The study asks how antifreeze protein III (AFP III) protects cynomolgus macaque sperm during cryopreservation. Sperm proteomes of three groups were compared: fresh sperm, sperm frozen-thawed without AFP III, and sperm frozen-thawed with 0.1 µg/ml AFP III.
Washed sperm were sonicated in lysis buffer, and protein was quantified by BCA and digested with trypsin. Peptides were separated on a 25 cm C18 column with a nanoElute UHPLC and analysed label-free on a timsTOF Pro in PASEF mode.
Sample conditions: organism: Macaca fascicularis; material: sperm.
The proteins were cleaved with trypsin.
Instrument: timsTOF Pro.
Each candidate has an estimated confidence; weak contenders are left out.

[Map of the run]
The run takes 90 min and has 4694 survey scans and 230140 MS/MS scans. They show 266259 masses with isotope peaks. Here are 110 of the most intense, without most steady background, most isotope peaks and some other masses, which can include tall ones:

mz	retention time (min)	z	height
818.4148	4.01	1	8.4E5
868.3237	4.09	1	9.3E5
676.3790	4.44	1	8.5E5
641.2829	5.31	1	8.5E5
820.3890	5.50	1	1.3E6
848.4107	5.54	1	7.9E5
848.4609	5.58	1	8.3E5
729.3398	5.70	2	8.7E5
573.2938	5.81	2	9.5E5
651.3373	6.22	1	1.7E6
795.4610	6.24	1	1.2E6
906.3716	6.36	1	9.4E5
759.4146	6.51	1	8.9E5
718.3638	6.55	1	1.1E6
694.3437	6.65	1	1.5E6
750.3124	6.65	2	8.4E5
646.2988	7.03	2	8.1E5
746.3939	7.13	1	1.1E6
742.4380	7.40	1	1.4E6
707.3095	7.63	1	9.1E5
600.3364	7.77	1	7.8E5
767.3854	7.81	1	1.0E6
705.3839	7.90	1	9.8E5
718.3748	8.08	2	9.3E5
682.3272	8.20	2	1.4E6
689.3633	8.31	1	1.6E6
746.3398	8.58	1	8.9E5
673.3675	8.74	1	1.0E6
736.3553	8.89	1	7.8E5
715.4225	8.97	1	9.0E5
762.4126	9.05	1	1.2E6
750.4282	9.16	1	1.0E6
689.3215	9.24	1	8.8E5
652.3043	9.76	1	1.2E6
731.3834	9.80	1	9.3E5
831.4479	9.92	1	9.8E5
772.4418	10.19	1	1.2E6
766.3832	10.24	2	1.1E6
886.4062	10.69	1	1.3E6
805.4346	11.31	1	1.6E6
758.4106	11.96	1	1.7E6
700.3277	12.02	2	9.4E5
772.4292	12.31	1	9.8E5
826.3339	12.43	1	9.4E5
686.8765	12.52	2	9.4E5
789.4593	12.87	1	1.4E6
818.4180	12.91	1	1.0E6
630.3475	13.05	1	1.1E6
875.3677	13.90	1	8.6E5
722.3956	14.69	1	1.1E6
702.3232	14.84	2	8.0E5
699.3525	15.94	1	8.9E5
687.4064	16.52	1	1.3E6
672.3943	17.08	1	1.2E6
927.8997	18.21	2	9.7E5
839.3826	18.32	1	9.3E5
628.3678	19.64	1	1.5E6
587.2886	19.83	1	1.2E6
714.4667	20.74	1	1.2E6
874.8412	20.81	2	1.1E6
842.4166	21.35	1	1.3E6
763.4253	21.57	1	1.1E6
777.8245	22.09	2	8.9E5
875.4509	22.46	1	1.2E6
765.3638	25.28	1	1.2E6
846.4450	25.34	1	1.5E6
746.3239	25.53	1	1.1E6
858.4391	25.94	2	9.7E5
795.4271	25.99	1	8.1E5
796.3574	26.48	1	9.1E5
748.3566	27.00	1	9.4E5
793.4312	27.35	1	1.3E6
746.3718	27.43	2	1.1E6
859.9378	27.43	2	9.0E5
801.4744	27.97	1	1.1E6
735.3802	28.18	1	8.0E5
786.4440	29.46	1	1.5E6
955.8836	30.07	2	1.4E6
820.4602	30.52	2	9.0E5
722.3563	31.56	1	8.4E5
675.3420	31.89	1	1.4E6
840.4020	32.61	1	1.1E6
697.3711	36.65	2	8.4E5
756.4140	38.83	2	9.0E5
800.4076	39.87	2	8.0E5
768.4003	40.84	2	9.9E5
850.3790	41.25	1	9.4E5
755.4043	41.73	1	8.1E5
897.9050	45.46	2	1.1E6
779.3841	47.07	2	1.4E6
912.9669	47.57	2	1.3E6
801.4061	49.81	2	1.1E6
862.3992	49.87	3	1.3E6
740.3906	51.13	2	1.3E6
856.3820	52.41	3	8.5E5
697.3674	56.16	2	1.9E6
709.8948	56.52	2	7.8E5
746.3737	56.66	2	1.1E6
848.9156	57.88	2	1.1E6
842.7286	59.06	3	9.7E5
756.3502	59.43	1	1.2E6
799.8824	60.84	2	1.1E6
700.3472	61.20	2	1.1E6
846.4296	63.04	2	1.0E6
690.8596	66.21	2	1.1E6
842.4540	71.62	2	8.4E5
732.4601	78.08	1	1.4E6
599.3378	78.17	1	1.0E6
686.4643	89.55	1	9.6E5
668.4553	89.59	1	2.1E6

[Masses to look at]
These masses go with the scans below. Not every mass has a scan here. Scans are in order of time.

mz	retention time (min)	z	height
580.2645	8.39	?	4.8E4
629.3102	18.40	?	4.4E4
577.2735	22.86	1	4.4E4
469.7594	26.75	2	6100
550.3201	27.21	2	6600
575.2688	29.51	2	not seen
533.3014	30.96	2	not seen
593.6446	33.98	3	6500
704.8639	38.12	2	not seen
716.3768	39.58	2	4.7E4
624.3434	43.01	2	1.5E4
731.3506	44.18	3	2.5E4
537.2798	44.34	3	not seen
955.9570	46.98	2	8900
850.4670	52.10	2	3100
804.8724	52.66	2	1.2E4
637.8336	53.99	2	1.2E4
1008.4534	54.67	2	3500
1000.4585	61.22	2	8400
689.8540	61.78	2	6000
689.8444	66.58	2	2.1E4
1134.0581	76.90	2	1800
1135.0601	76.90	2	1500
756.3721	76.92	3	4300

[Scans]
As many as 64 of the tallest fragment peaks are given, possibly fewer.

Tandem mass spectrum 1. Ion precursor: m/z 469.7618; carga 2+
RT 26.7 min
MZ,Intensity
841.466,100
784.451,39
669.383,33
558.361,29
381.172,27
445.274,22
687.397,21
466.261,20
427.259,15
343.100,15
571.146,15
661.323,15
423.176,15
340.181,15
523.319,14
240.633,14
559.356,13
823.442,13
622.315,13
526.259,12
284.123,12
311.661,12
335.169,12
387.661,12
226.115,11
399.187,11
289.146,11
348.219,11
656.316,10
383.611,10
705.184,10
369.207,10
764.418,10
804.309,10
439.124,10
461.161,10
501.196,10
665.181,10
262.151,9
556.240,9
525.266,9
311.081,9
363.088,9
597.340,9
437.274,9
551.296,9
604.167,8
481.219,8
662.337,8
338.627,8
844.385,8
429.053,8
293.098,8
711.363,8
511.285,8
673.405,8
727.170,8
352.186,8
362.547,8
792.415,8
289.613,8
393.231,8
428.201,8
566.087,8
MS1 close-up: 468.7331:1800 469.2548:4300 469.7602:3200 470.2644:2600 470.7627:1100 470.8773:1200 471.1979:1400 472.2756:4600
Identified fragments:
mz,ion
284.123,internal GPE
340.181,internal PEL
381.172,b4
445.274,y4
525.266,internal PELQG
558.361,y5
622.315,b6
661.323,b7-H2O
669.383,y6-H2O
687.397,y6
784.451,y7
792.415,b8
841.466,y8
ID: PGPELQGIK
Confidence in the match: secure

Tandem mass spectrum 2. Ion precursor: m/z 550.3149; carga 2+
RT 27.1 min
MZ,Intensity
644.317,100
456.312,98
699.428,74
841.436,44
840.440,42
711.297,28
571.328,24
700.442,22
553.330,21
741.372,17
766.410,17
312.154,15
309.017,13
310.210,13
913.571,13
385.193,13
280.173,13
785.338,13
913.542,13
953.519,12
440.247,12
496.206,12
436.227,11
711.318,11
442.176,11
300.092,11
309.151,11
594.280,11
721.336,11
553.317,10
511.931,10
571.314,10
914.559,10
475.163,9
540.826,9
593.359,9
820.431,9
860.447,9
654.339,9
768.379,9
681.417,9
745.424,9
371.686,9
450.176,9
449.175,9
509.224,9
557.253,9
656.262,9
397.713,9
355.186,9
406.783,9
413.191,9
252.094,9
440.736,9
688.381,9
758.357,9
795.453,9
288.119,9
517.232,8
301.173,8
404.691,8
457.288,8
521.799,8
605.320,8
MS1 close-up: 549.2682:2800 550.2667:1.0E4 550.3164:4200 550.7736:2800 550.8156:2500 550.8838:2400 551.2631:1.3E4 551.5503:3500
Identified fragments:
mz,ion
288.119,b3
310.210,internal PVI
312.154,internal DPV
440.247,internal KDPV
456.312,y4
457.288,y8^2+
521.799,y9^2+
553.330,y5-H2O
644.317,b6
681.417,y6-H2O
699.428,y6
741.372,b7
840.440,b8
841.436,b8 M+1
913.571,y8
953.519,b9
ID: GETLKDPVIK
Confidence in the match: secure

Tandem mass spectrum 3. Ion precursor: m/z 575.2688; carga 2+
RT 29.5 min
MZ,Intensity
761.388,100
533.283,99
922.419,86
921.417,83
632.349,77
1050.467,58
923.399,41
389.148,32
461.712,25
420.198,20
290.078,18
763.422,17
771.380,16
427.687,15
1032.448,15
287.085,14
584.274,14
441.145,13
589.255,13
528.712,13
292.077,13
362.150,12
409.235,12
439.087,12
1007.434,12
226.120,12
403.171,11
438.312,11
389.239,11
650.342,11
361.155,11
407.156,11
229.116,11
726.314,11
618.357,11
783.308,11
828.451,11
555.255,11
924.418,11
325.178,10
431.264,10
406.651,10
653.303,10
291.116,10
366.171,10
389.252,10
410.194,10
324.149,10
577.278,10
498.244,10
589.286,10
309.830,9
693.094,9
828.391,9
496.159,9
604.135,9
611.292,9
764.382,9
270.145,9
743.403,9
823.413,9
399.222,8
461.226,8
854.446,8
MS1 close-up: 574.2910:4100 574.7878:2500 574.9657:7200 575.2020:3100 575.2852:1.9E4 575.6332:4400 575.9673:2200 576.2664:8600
Identified fragments:
mz,ion
229.116,b2
290.078,internal EC[+57.0215]
361.155,a3
389.148,b3
403.171,y3-NH3
420.198,y3
461.226,y7^2+
533.283,y4
632.349,y5
761.388,y6
921.417,y7
922.419,y7 M+1
1032.448,y8-H2O
1050.467,y8
ID: VEC[+57.0215]EVINMR
Confidence in the match: secure

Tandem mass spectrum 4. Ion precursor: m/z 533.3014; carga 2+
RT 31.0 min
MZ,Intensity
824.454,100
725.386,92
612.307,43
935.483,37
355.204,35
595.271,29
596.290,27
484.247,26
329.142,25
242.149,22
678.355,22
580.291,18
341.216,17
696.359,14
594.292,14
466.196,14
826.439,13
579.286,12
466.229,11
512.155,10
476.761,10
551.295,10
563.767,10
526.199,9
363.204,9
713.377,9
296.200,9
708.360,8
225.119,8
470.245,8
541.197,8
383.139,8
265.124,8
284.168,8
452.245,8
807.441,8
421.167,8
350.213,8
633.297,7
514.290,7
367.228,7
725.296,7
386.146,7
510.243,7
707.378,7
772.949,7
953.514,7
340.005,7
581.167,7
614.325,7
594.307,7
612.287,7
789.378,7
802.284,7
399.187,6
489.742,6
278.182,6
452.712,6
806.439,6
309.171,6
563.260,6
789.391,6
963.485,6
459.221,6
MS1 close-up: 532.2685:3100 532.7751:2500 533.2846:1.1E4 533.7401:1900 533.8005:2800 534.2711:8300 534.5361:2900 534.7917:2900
Identified fragments:
mz,ion
225.119,b2-NH3
242.149,b2
284.168,y2
329.142,internal QEA
341.216,b3
355.204,y3
363.204,y6^2+
466.229,y4-H2O
476.761,y8^2+
484.247,y4
594.292,y5-H2O
595.271,y5-NH3
612.307,y5
707.378,y6-H2O
708.360,y6-NH3
725.386,y6
806.439,y7-H2O
807.441,y7-NH3
824.454,y7
935.483,y8-NH3
ID: LQVLQEAHK
Confidence in the match: secure

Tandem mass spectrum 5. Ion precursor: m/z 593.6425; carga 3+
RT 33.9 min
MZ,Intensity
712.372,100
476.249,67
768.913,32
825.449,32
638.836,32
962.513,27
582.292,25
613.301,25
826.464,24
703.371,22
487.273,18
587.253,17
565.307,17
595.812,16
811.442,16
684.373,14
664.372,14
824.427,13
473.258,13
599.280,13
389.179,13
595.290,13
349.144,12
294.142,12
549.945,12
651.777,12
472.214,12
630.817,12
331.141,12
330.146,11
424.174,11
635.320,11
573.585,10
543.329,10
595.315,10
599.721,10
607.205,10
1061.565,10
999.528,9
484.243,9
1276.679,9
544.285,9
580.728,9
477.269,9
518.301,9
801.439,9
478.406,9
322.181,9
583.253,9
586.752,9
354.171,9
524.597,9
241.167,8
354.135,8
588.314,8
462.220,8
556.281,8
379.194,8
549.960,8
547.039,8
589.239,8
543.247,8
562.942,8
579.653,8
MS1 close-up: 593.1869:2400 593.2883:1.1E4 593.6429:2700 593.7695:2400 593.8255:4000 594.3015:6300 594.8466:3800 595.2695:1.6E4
Identified fragments:
mz,ion
330.146,internal PTM
349.144,internal FSN
379.194,y3
476.249,y4
487.273,internal HIVH
595.290,y5-H2O
595.315,y10^2+
613.301,y5
638.836,y11^2+
703.371,y12-H2O^2+
712.372,y6
768.913,y13^2+
824.427,y14-NH3^2+
825.449,y7
962.513,y8
1276.679,y11
ID: NQIFSNLHIVHPTMK
Confidence in the match: secure

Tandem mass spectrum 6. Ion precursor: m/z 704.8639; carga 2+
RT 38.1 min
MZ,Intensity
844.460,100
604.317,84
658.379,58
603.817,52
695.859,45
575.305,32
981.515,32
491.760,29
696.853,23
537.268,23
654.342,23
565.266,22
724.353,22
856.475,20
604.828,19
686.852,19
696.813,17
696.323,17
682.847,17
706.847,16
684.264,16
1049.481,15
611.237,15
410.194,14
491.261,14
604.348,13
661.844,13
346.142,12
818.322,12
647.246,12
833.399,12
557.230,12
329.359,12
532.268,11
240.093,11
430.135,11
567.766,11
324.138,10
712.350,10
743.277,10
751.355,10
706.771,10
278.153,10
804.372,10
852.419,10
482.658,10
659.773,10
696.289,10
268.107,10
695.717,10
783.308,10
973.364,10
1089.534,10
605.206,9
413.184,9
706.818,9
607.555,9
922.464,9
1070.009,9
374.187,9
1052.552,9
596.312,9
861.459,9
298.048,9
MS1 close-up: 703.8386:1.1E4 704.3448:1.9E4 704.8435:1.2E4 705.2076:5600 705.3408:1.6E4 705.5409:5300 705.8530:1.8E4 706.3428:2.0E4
Identified fragments:
mz,ion
410.194,b5-H2O
491.261,y7^2+
537.268,a6
565.266,b6
575.305,y9^2+
603.817,y10^2+
654.342,y11^2+
658.379,y5
695.859,prec-H2O^2+
844.460,y6
981.515,y7
1052.552,y8
ID: TTGPAHWELLQR
Confidence in the match: secure

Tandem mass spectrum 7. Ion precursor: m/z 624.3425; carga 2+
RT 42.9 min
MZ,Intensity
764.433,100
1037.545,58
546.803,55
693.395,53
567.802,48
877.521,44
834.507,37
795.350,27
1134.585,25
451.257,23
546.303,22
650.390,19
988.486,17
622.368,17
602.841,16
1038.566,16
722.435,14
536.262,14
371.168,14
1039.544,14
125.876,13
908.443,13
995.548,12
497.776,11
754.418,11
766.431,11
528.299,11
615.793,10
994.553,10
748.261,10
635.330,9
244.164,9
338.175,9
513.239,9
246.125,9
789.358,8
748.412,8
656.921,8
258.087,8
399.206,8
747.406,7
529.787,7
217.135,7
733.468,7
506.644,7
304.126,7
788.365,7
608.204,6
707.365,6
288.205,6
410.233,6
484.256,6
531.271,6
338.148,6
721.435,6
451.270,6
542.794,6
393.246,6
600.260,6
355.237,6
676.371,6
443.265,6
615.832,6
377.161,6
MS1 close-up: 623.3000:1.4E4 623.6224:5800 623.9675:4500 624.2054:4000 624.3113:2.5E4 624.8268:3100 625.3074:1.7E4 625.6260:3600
Identified fragments:
mz,ion
338.175,y2
371.168,b3
451.270,y3
484.256,b4
567.802,y9^2+
615.832,prec-NH3^2+
622.368,y4
676.371,y5-NH3
693.395,y5
747.406,y6-NH3
764.433,y6
877.521,y7
1037.545,y8
1134.585,y9
ID: LPC[+57.0215]IAAK[+43.0058]IYR
Confidence in the match: probable

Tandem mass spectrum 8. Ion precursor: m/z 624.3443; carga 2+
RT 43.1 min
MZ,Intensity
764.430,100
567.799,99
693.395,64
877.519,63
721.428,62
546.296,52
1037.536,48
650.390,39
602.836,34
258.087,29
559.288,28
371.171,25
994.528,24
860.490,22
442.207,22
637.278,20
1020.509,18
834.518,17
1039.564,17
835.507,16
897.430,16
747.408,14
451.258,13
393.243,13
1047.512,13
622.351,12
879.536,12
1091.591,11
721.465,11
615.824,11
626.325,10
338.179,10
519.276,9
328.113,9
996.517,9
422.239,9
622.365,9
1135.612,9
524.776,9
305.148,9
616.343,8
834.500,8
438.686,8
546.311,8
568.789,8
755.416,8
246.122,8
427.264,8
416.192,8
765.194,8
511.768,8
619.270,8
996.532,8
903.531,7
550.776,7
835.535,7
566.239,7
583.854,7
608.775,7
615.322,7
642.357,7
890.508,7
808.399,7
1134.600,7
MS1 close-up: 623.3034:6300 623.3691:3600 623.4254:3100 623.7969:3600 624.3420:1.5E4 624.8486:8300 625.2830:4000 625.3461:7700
The same precursor as scan 7 and at about the same time. Shared peaks include scan 7's y2, y4, y5, y6, y7, y8, y9 and y9^2+.
Identified fragments:
mz,ion
258.087,internal PC[+57.0215]
338.179,y2
371.171,b3
416.192,internal C[+57.0215]IAA
427.264,internal IAAK[+43.0058]
442.207,internal PC[+57.0215]IA
451.258,y3
519.276,y8^2+
559.288,y9-NH3^2+
567.799,y9^2+
615.824,prec-NH3^2+
622.365,y4
626.325,b6
693.395,y5
747.408,y6-NH3
764.430,y6
860.490,y7-NH3
877.519,y7
1020.509,y8-NH3
1037.536,y8
1134.600,y9
1135.612,y9 M+1
ID: LPC[+57.0215]IAAK[+43.0058]IYR
Confidence in the match: probable

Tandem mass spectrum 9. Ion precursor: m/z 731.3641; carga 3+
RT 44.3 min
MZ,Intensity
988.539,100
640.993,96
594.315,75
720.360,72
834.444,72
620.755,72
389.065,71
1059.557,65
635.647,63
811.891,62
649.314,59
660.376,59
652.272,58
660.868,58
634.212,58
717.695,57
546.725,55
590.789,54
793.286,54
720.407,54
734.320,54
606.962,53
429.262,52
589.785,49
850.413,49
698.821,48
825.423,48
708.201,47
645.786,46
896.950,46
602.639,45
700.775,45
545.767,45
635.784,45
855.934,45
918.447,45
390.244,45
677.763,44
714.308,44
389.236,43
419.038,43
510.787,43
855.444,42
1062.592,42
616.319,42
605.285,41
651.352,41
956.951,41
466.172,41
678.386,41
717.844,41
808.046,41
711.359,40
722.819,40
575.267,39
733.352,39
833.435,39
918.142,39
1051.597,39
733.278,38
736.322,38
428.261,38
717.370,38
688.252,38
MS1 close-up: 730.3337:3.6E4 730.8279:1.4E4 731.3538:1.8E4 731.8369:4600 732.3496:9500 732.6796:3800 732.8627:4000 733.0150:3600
Identified fragments: no assignments
ID: unassigned

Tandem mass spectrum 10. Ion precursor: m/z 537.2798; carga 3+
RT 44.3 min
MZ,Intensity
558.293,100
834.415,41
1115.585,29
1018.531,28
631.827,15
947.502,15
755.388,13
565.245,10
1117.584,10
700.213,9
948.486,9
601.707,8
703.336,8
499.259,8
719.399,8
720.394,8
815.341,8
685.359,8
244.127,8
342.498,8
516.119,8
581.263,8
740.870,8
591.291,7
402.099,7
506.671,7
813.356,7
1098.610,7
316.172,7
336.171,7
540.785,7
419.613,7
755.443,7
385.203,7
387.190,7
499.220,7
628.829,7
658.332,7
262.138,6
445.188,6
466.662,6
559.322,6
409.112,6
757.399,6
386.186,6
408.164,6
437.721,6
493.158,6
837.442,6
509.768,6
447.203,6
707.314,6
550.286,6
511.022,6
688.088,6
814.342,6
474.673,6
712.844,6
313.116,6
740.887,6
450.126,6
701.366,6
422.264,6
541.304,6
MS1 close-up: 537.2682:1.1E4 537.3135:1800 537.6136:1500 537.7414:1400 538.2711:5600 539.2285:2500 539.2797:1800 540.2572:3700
Identified fragments:
mz,ion
244.127,y2-H2O
262.138,y2
445.188,internal ETVD
509.768,y9^2+
558.293,y10^2+
591.291,y5
631.827,y11^2+
701.366,y6-H2O
719.399,y6
834.415,y7
947.502,y8
1018.531,y9
1115.585,y10
ID: IFSFPAIDKETVDK
Confidence in the match: secure

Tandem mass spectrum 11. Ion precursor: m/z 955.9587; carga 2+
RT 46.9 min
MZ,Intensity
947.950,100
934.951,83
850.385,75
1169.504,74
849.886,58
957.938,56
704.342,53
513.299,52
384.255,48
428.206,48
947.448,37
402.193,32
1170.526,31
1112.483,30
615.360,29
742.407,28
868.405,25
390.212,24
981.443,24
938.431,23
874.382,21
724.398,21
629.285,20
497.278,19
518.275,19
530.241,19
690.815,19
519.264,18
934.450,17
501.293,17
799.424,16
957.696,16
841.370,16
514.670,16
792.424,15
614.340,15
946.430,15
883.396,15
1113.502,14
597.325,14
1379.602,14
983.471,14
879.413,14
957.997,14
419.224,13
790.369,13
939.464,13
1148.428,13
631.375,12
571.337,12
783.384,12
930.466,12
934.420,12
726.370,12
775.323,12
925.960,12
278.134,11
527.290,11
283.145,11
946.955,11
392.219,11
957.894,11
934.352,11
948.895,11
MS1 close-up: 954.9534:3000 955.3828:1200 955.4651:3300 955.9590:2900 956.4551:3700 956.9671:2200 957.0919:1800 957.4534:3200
Identified fragments:
mz,ion
384.255,b3
390.212,y3
402.193,internal K[+43.0058]ET
513.299,b4
518.275,y4
597.325,b5-NH3
614.340,b5
690.815,y11-H2O^2+
704.342,y5
724.398,b6-H2O
742.407,b6
799.424,b7
841.370,y13-NH3^2+
849.886,y13^2+
850.385,y6-NH3
874.382,b14-NH3^2+
930.466,b8
946.955,prec-H2O^2+
947.448,prec-NH3^2+
981.443,y7
1112.483,y8
1169.504,y9
ID: IVK[+43.0058]ETQGMNYWQGWK
Confidence in the match: probable

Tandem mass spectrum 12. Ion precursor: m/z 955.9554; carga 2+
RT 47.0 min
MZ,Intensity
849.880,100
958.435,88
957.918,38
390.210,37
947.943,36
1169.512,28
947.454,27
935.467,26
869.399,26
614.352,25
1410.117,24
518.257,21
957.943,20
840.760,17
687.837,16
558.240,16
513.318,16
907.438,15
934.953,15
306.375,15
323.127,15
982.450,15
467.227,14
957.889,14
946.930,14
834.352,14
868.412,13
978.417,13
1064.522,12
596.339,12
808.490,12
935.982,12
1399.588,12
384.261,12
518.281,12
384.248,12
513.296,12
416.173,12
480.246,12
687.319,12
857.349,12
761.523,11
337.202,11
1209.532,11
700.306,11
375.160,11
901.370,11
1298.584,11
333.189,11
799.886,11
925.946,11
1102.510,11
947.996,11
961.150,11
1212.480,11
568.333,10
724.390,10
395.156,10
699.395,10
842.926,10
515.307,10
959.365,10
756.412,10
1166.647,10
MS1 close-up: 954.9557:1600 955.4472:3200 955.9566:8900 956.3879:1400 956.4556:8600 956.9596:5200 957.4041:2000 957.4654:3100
Same precursor as scan 11 and at about the same time. The peaks in common include that scan's b3, b4, b5, y3, y4, y9 and y13^2+.
Identified fragments:
mz,ion
333.189,y2
384.261,b3
390.210,y3
416.173,internal ETQG
513.296,b4
518.281,y4
558.240,internal WQGW
596.339,b5-H2O
614.352,b5
687.319,y5-NH3
724.390,b6-H2O
849.880,y13^2+
947.454,prec-NH3^2+
1169.512,y9
ID: IVK[+43.0058]ETQGMNYWQGWK
Confidence in the match: probable

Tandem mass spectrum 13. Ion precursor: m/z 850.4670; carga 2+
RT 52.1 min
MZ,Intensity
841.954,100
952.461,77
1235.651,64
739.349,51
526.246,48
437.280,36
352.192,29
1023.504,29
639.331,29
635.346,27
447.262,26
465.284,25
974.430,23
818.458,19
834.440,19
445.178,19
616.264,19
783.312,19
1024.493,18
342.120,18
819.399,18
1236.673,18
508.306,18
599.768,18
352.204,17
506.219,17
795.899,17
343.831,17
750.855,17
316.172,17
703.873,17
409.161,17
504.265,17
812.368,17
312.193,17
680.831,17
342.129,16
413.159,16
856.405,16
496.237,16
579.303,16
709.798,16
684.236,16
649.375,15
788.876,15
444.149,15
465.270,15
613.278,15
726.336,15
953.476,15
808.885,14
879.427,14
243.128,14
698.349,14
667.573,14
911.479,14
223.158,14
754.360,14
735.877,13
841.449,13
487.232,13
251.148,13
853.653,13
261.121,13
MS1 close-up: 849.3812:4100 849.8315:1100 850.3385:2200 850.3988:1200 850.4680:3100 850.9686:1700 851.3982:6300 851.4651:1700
Identified fragments:
mz,ion
223.158,a2
251.148,b2
352.192,b3
437.280,a4
447.262,b4-H2O
465.284,b4
504.265,y9-NH3^2+
508.306,y4
703.873,b13^2+
841.449,prec-H2O^2+
841.954,prec-NH3^2+
911.479,y8
1235.651,y11
ID: HITLPNLTNTSLTFK
Confidence in the match: probable

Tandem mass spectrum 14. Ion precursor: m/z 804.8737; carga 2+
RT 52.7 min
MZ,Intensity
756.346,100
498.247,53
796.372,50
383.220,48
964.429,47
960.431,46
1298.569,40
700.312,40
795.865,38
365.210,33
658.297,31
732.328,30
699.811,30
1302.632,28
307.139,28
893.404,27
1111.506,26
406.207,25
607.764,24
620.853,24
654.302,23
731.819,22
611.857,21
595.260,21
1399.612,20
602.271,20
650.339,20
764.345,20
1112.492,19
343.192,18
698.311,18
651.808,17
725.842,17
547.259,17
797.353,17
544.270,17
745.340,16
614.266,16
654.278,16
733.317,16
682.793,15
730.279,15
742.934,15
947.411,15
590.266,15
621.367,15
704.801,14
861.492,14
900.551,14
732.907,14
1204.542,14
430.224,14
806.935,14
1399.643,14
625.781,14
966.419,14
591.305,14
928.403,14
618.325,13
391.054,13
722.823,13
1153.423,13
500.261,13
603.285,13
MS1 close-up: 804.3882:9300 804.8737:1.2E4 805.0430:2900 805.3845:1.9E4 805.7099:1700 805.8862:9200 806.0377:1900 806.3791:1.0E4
Identified fragments:
mz,ion
307.139,y2
343.192,internal KDV
365.210,b4-H2O
383.220,b4
406.207,y3
498.247,b5
547.259,y9-H2O^2+
602.271,b11^2+
651.808,b12^2+
699.811,y12^2+
700.312,y12^2+ M+1
722.823,b13-H2O^2+
731.819,b13^2+
756.346,y13^2+
764.345,y6
795.865,prec-H2O^2+
796.372,prec-NH3^2+
893.404,y7
947.411,y8-NH3
960.431,b9
964.429,y8
1111.506,y9
1302.632,b12
ID: PLTADFAEDKDVC[+57.0215]K
Confidence in the match: secure

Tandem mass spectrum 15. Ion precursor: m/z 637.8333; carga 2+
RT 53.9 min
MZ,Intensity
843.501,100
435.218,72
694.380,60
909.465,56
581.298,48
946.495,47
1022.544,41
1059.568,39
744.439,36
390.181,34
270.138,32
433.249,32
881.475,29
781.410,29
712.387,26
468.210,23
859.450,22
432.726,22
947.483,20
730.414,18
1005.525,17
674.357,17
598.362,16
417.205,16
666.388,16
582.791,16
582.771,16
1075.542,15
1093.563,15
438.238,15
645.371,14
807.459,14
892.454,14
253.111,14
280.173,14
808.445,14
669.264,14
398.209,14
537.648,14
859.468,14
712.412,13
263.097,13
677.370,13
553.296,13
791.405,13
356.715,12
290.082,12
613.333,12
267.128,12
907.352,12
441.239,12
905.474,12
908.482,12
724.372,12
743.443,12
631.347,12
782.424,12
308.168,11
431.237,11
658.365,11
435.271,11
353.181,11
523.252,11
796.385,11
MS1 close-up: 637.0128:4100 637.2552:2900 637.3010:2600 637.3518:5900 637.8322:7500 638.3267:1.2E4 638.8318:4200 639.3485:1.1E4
Identified fragments:
mz,ion
253.111,y2
308.168,internal HGI
390.181,b8-NH3^2+
796.385,b8
859.468,y8
881.475,a9
892.454,b9-NH3
909.465,b9
946.495,y9
1005.525,b10-NH3
1022.544,b10
1059.568,y10
ID: TNLSSVHGILSF
Confidence in the match: secure

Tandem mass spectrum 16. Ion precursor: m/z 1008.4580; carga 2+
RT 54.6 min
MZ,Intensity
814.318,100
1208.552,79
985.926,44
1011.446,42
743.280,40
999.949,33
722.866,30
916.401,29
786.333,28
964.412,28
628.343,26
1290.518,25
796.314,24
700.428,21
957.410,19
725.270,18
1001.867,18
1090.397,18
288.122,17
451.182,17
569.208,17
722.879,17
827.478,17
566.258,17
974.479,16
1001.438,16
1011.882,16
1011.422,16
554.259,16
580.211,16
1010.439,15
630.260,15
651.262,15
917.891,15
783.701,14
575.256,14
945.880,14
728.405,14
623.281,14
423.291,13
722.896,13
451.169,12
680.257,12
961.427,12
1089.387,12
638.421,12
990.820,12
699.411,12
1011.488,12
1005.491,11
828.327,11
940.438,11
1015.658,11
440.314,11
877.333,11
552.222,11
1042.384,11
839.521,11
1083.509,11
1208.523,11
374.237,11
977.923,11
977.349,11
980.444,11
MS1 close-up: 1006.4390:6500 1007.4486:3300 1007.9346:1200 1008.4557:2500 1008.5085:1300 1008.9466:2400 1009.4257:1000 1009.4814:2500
Identified fragments:
mz,ion
628.343,b6
916.401,y16^2+
999.949,prec-NH3^2+
1089.387,y9
ID: ALGLLC[+57.0215]VVTNC[+57.0215]GEGM[+15.9949]DYK
Confidence in the match: uncertain

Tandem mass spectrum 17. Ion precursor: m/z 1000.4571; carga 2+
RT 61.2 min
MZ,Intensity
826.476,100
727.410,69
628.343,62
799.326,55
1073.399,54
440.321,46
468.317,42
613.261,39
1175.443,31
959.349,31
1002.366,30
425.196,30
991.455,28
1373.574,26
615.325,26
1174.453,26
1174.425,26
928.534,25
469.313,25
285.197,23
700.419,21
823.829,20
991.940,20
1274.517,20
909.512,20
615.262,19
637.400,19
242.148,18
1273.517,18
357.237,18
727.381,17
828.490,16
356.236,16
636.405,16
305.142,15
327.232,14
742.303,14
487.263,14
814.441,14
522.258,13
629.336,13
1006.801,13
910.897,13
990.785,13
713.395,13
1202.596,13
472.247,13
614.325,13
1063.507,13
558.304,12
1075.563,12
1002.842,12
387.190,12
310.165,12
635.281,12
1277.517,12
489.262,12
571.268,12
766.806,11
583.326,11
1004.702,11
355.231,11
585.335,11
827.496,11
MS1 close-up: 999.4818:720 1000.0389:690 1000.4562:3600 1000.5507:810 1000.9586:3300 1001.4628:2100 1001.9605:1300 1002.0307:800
Identified fragments:
mz,ion
242.148,b3
355.231,b4
425.196,y3
440.321,a5
468.317,b5
613.261,y5
628.343,b6
727.410,b7
742.303,y6
766.806,y13^2+
799.326,y7
826.476,b8
909.512,b9-H2O
959.349,y8
991.455,prec-H2O^2+
991.940,prec-NH3^2+
1073.399,y9
1174.453,y10
1273.517,y11
1274.517,y11 M+1
ID: ALGLLC[+57.0215]VVTNC[+57.0215]GEGMDYK
Confidence in the match: secure

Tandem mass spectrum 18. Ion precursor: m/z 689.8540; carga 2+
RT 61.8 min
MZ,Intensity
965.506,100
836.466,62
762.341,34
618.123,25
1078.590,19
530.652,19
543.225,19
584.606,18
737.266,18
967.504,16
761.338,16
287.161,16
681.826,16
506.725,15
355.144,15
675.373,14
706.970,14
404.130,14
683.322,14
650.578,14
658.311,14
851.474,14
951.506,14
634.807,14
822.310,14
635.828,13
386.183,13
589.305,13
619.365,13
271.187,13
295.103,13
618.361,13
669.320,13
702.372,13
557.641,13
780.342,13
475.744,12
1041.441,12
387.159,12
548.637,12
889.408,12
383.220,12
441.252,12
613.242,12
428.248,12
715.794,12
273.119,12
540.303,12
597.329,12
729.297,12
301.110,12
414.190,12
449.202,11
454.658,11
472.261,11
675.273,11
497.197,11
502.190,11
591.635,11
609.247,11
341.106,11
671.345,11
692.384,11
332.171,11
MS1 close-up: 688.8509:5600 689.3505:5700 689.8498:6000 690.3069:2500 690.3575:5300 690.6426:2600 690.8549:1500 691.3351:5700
Identified fragments:
mz,ion
273.119,a4
301.110,b4
414.190,b5
618.361,y5
761.338,b8
836.466,y7
889.408,b9
965.506,y8
1078.590,y9
ID: N[+0.9840]GGAIEFAQLMVK
Confidence in the match: uncertain

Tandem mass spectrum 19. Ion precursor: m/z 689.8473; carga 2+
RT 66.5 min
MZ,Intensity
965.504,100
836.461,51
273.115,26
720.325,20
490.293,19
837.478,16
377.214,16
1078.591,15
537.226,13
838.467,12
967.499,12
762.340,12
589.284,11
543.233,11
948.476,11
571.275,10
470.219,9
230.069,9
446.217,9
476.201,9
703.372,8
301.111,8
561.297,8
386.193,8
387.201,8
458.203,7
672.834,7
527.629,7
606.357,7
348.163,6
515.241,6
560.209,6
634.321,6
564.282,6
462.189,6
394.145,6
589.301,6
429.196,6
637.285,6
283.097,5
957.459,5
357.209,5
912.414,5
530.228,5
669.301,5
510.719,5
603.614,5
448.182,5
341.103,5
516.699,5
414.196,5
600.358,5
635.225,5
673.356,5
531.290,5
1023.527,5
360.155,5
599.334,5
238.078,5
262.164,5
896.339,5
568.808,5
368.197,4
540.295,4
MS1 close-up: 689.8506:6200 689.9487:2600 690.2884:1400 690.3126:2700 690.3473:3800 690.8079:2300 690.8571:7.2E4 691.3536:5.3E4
Identified fragments:
mz,ion
273.115,a4
283.097,b4-H2O
301.111,b4
377.214,y3
414.196,b5
490.293,y4
515.241,a6
531.290,y9-NH3^2+
543.233,b6
836.461,y7
948.476,y8-NH3
965.504,y8
1078.591,y9
ID: N[+0.9840]GGAIEFAQLMVK
Confidence in the match: favoured

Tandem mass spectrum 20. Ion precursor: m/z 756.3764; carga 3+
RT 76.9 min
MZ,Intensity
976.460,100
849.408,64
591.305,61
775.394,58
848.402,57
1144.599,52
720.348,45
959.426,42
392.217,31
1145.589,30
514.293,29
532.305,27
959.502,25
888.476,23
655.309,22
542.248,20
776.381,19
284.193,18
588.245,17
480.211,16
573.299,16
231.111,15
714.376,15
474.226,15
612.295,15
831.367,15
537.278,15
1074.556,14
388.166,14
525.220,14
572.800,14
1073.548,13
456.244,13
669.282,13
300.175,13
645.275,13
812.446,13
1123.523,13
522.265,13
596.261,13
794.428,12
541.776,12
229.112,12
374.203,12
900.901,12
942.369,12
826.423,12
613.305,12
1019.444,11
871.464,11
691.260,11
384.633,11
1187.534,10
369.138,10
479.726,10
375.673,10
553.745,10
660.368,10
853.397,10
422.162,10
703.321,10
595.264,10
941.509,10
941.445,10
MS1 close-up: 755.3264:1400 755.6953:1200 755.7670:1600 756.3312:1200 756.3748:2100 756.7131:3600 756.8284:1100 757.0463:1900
Identified fragments:
mz,ion
231.111,b2-H2O
284.193,internal ALV
374.203,y4-H2O
392.217,y4
456.244,internal LVQD
479.726,y9-H2O^2+
514.293,b5-H2O
532.305,b5
553.745,y10-NH3^2+
573.299,y6-H2O
591.305,y6
660.368,b6
703.321,y7-NH3
720.348,y7
775.394,b7
831.367,y8-NH3
848.402,y8
871.464,b8-NH3
888.476,b8
941.509,b9-H2O
959.426,y9-NH3
959.502,b9
976.460,y9
1073.548,b10
1074.556,b10 M+1
1123.523,y10
1144.599,b11
ID: FTALVQDLANAFQQEAQTSGK
Confidence in the match: secure

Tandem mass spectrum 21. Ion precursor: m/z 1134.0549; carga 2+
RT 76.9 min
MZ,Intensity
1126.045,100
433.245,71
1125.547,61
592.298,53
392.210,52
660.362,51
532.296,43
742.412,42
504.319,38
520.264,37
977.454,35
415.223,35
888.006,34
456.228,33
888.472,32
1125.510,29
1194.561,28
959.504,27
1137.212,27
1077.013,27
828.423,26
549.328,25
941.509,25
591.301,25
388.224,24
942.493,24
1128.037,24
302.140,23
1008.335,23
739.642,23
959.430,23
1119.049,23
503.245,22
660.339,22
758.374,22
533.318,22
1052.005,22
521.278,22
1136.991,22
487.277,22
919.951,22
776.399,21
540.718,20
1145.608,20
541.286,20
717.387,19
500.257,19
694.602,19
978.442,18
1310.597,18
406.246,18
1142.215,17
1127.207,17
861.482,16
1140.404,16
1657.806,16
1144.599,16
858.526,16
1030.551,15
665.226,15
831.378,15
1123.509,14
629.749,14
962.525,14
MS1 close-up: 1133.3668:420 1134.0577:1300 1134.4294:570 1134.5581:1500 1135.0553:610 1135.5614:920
The same neutral mass as scan 20, at another charge and at about the same time. Recurring here: that scan's b5, b6, b8, b9, b11, y4, y6 and y10.
Identified fragments:
mz,ion
392.210,y4
415.223,b4-H2O
433.245,b4
503.245,y5-NH3
520.264,y5
532.296,b5
591.301,y6
660.362,b6
758.374,b7-NH3
831.378,y8-NH3
888.472,b8
941.509,b9-H2O
942.493,b9-NH3
959.430,y9-NH3
959.504,b9
1052.005,y20-NH3^2+
1123.509,y10
1125.547,prec-NH3^2+
1126.045,prec-NH3^2+ M+1
1144.599,b11
1145.608,b11 M+1
1194.561,y11
ID: FTALVQDLANAFQQEAQTSGK
Confidence in the match: probable

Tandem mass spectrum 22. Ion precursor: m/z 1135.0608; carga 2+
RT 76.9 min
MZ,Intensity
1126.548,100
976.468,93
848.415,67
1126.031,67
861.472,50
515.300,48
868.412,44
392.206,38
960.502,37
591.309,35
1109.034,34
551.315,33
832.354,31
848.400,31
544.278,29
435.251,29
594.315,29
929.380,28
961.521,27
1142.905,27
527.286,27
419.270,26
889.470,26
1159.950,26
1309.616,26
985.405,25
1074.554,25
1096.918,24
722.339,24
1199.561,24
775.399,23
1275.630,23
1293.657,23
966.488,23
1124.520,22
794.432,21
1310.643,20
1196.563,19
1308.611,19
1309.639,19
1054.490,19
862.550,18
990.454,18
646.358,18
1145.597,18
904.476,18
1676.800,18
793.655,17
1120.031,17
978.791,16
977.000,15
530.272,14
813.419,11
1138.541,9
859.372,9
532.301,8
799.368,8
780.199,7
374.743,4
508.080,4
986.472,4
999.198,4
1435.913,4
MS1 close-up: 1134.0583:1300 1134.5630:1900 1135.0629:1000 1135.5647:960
Identified fragments:
mz,ion
392.206,y4
591.309,y6
848.415,y8
861.472,a8
889.470,b8
960.502,b9
966.488,y18-NH3^2+
976.468,y9
1074.554,b10
1126.031,prec-NH3^2+
1145.597,b11
1275.630,b12-NH3
1308.611,y12
1309.616,y12 M+1
ID: FTALVQ[+0.9840]DLANAFQQEAQTSGK as its M+1 isotope
Confidence in the match: outside chance
Other candidates: FTALVQDLANAFQQEAQTSGK as its M+2 isotope (outside chance)

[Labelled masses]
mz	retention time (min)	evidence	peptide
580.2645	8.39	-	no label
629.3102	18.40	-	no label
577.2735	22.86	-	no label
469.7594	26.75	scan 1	PGPELQGIK
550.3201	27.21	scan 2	GETLKDPVIK
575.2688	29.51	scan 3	VEC[+57.0215]EVINMR
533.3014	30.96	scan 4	LQVLQEAHK
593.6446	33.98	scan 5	NQIFSNLHIVHPTMK
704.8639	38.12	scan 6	TTGPAHWELLQR
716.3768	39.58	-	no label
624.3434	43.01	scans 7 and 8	LPC[+57.0215]IAAK[+43.0058]IYR
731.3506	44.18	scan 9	no label
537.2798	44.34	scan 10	IFSFPAIDKETVDK
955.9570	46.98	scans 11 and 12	IVK[+43.0058]ETQGMNYWQGWK
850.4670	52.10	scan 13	HITLPNLTNTSLTFK
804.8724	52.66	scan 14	PLTADFAEDKDVC[+57.0215]K
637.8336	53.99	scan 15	TNLSSVHGILSF
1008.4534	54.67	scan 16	ALGLLC[+57.0215]VVTNC[+57.0215]GEGM[+15.9949]DYK (uncertain)
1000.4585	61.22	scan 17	ALGLLC[+57.0215]VVTNC[+57.0215]GEGMDYK
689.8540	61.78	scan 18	N[+0.9840]GGAIEFAQLMVK (only a guess)
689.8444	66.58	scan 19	N[+0.9840]GGAIEFAQLMVK (uncertain)
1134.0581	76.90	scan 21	FTALVQDLANAFQQEAQTSGK
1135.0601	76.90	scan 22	FTALVQ[+0.9840]DLANAFQQEAQTSGK as its M+1 isotope (only a guess)
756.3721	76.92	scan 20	FTALVQDLANAFQQEAQTSGK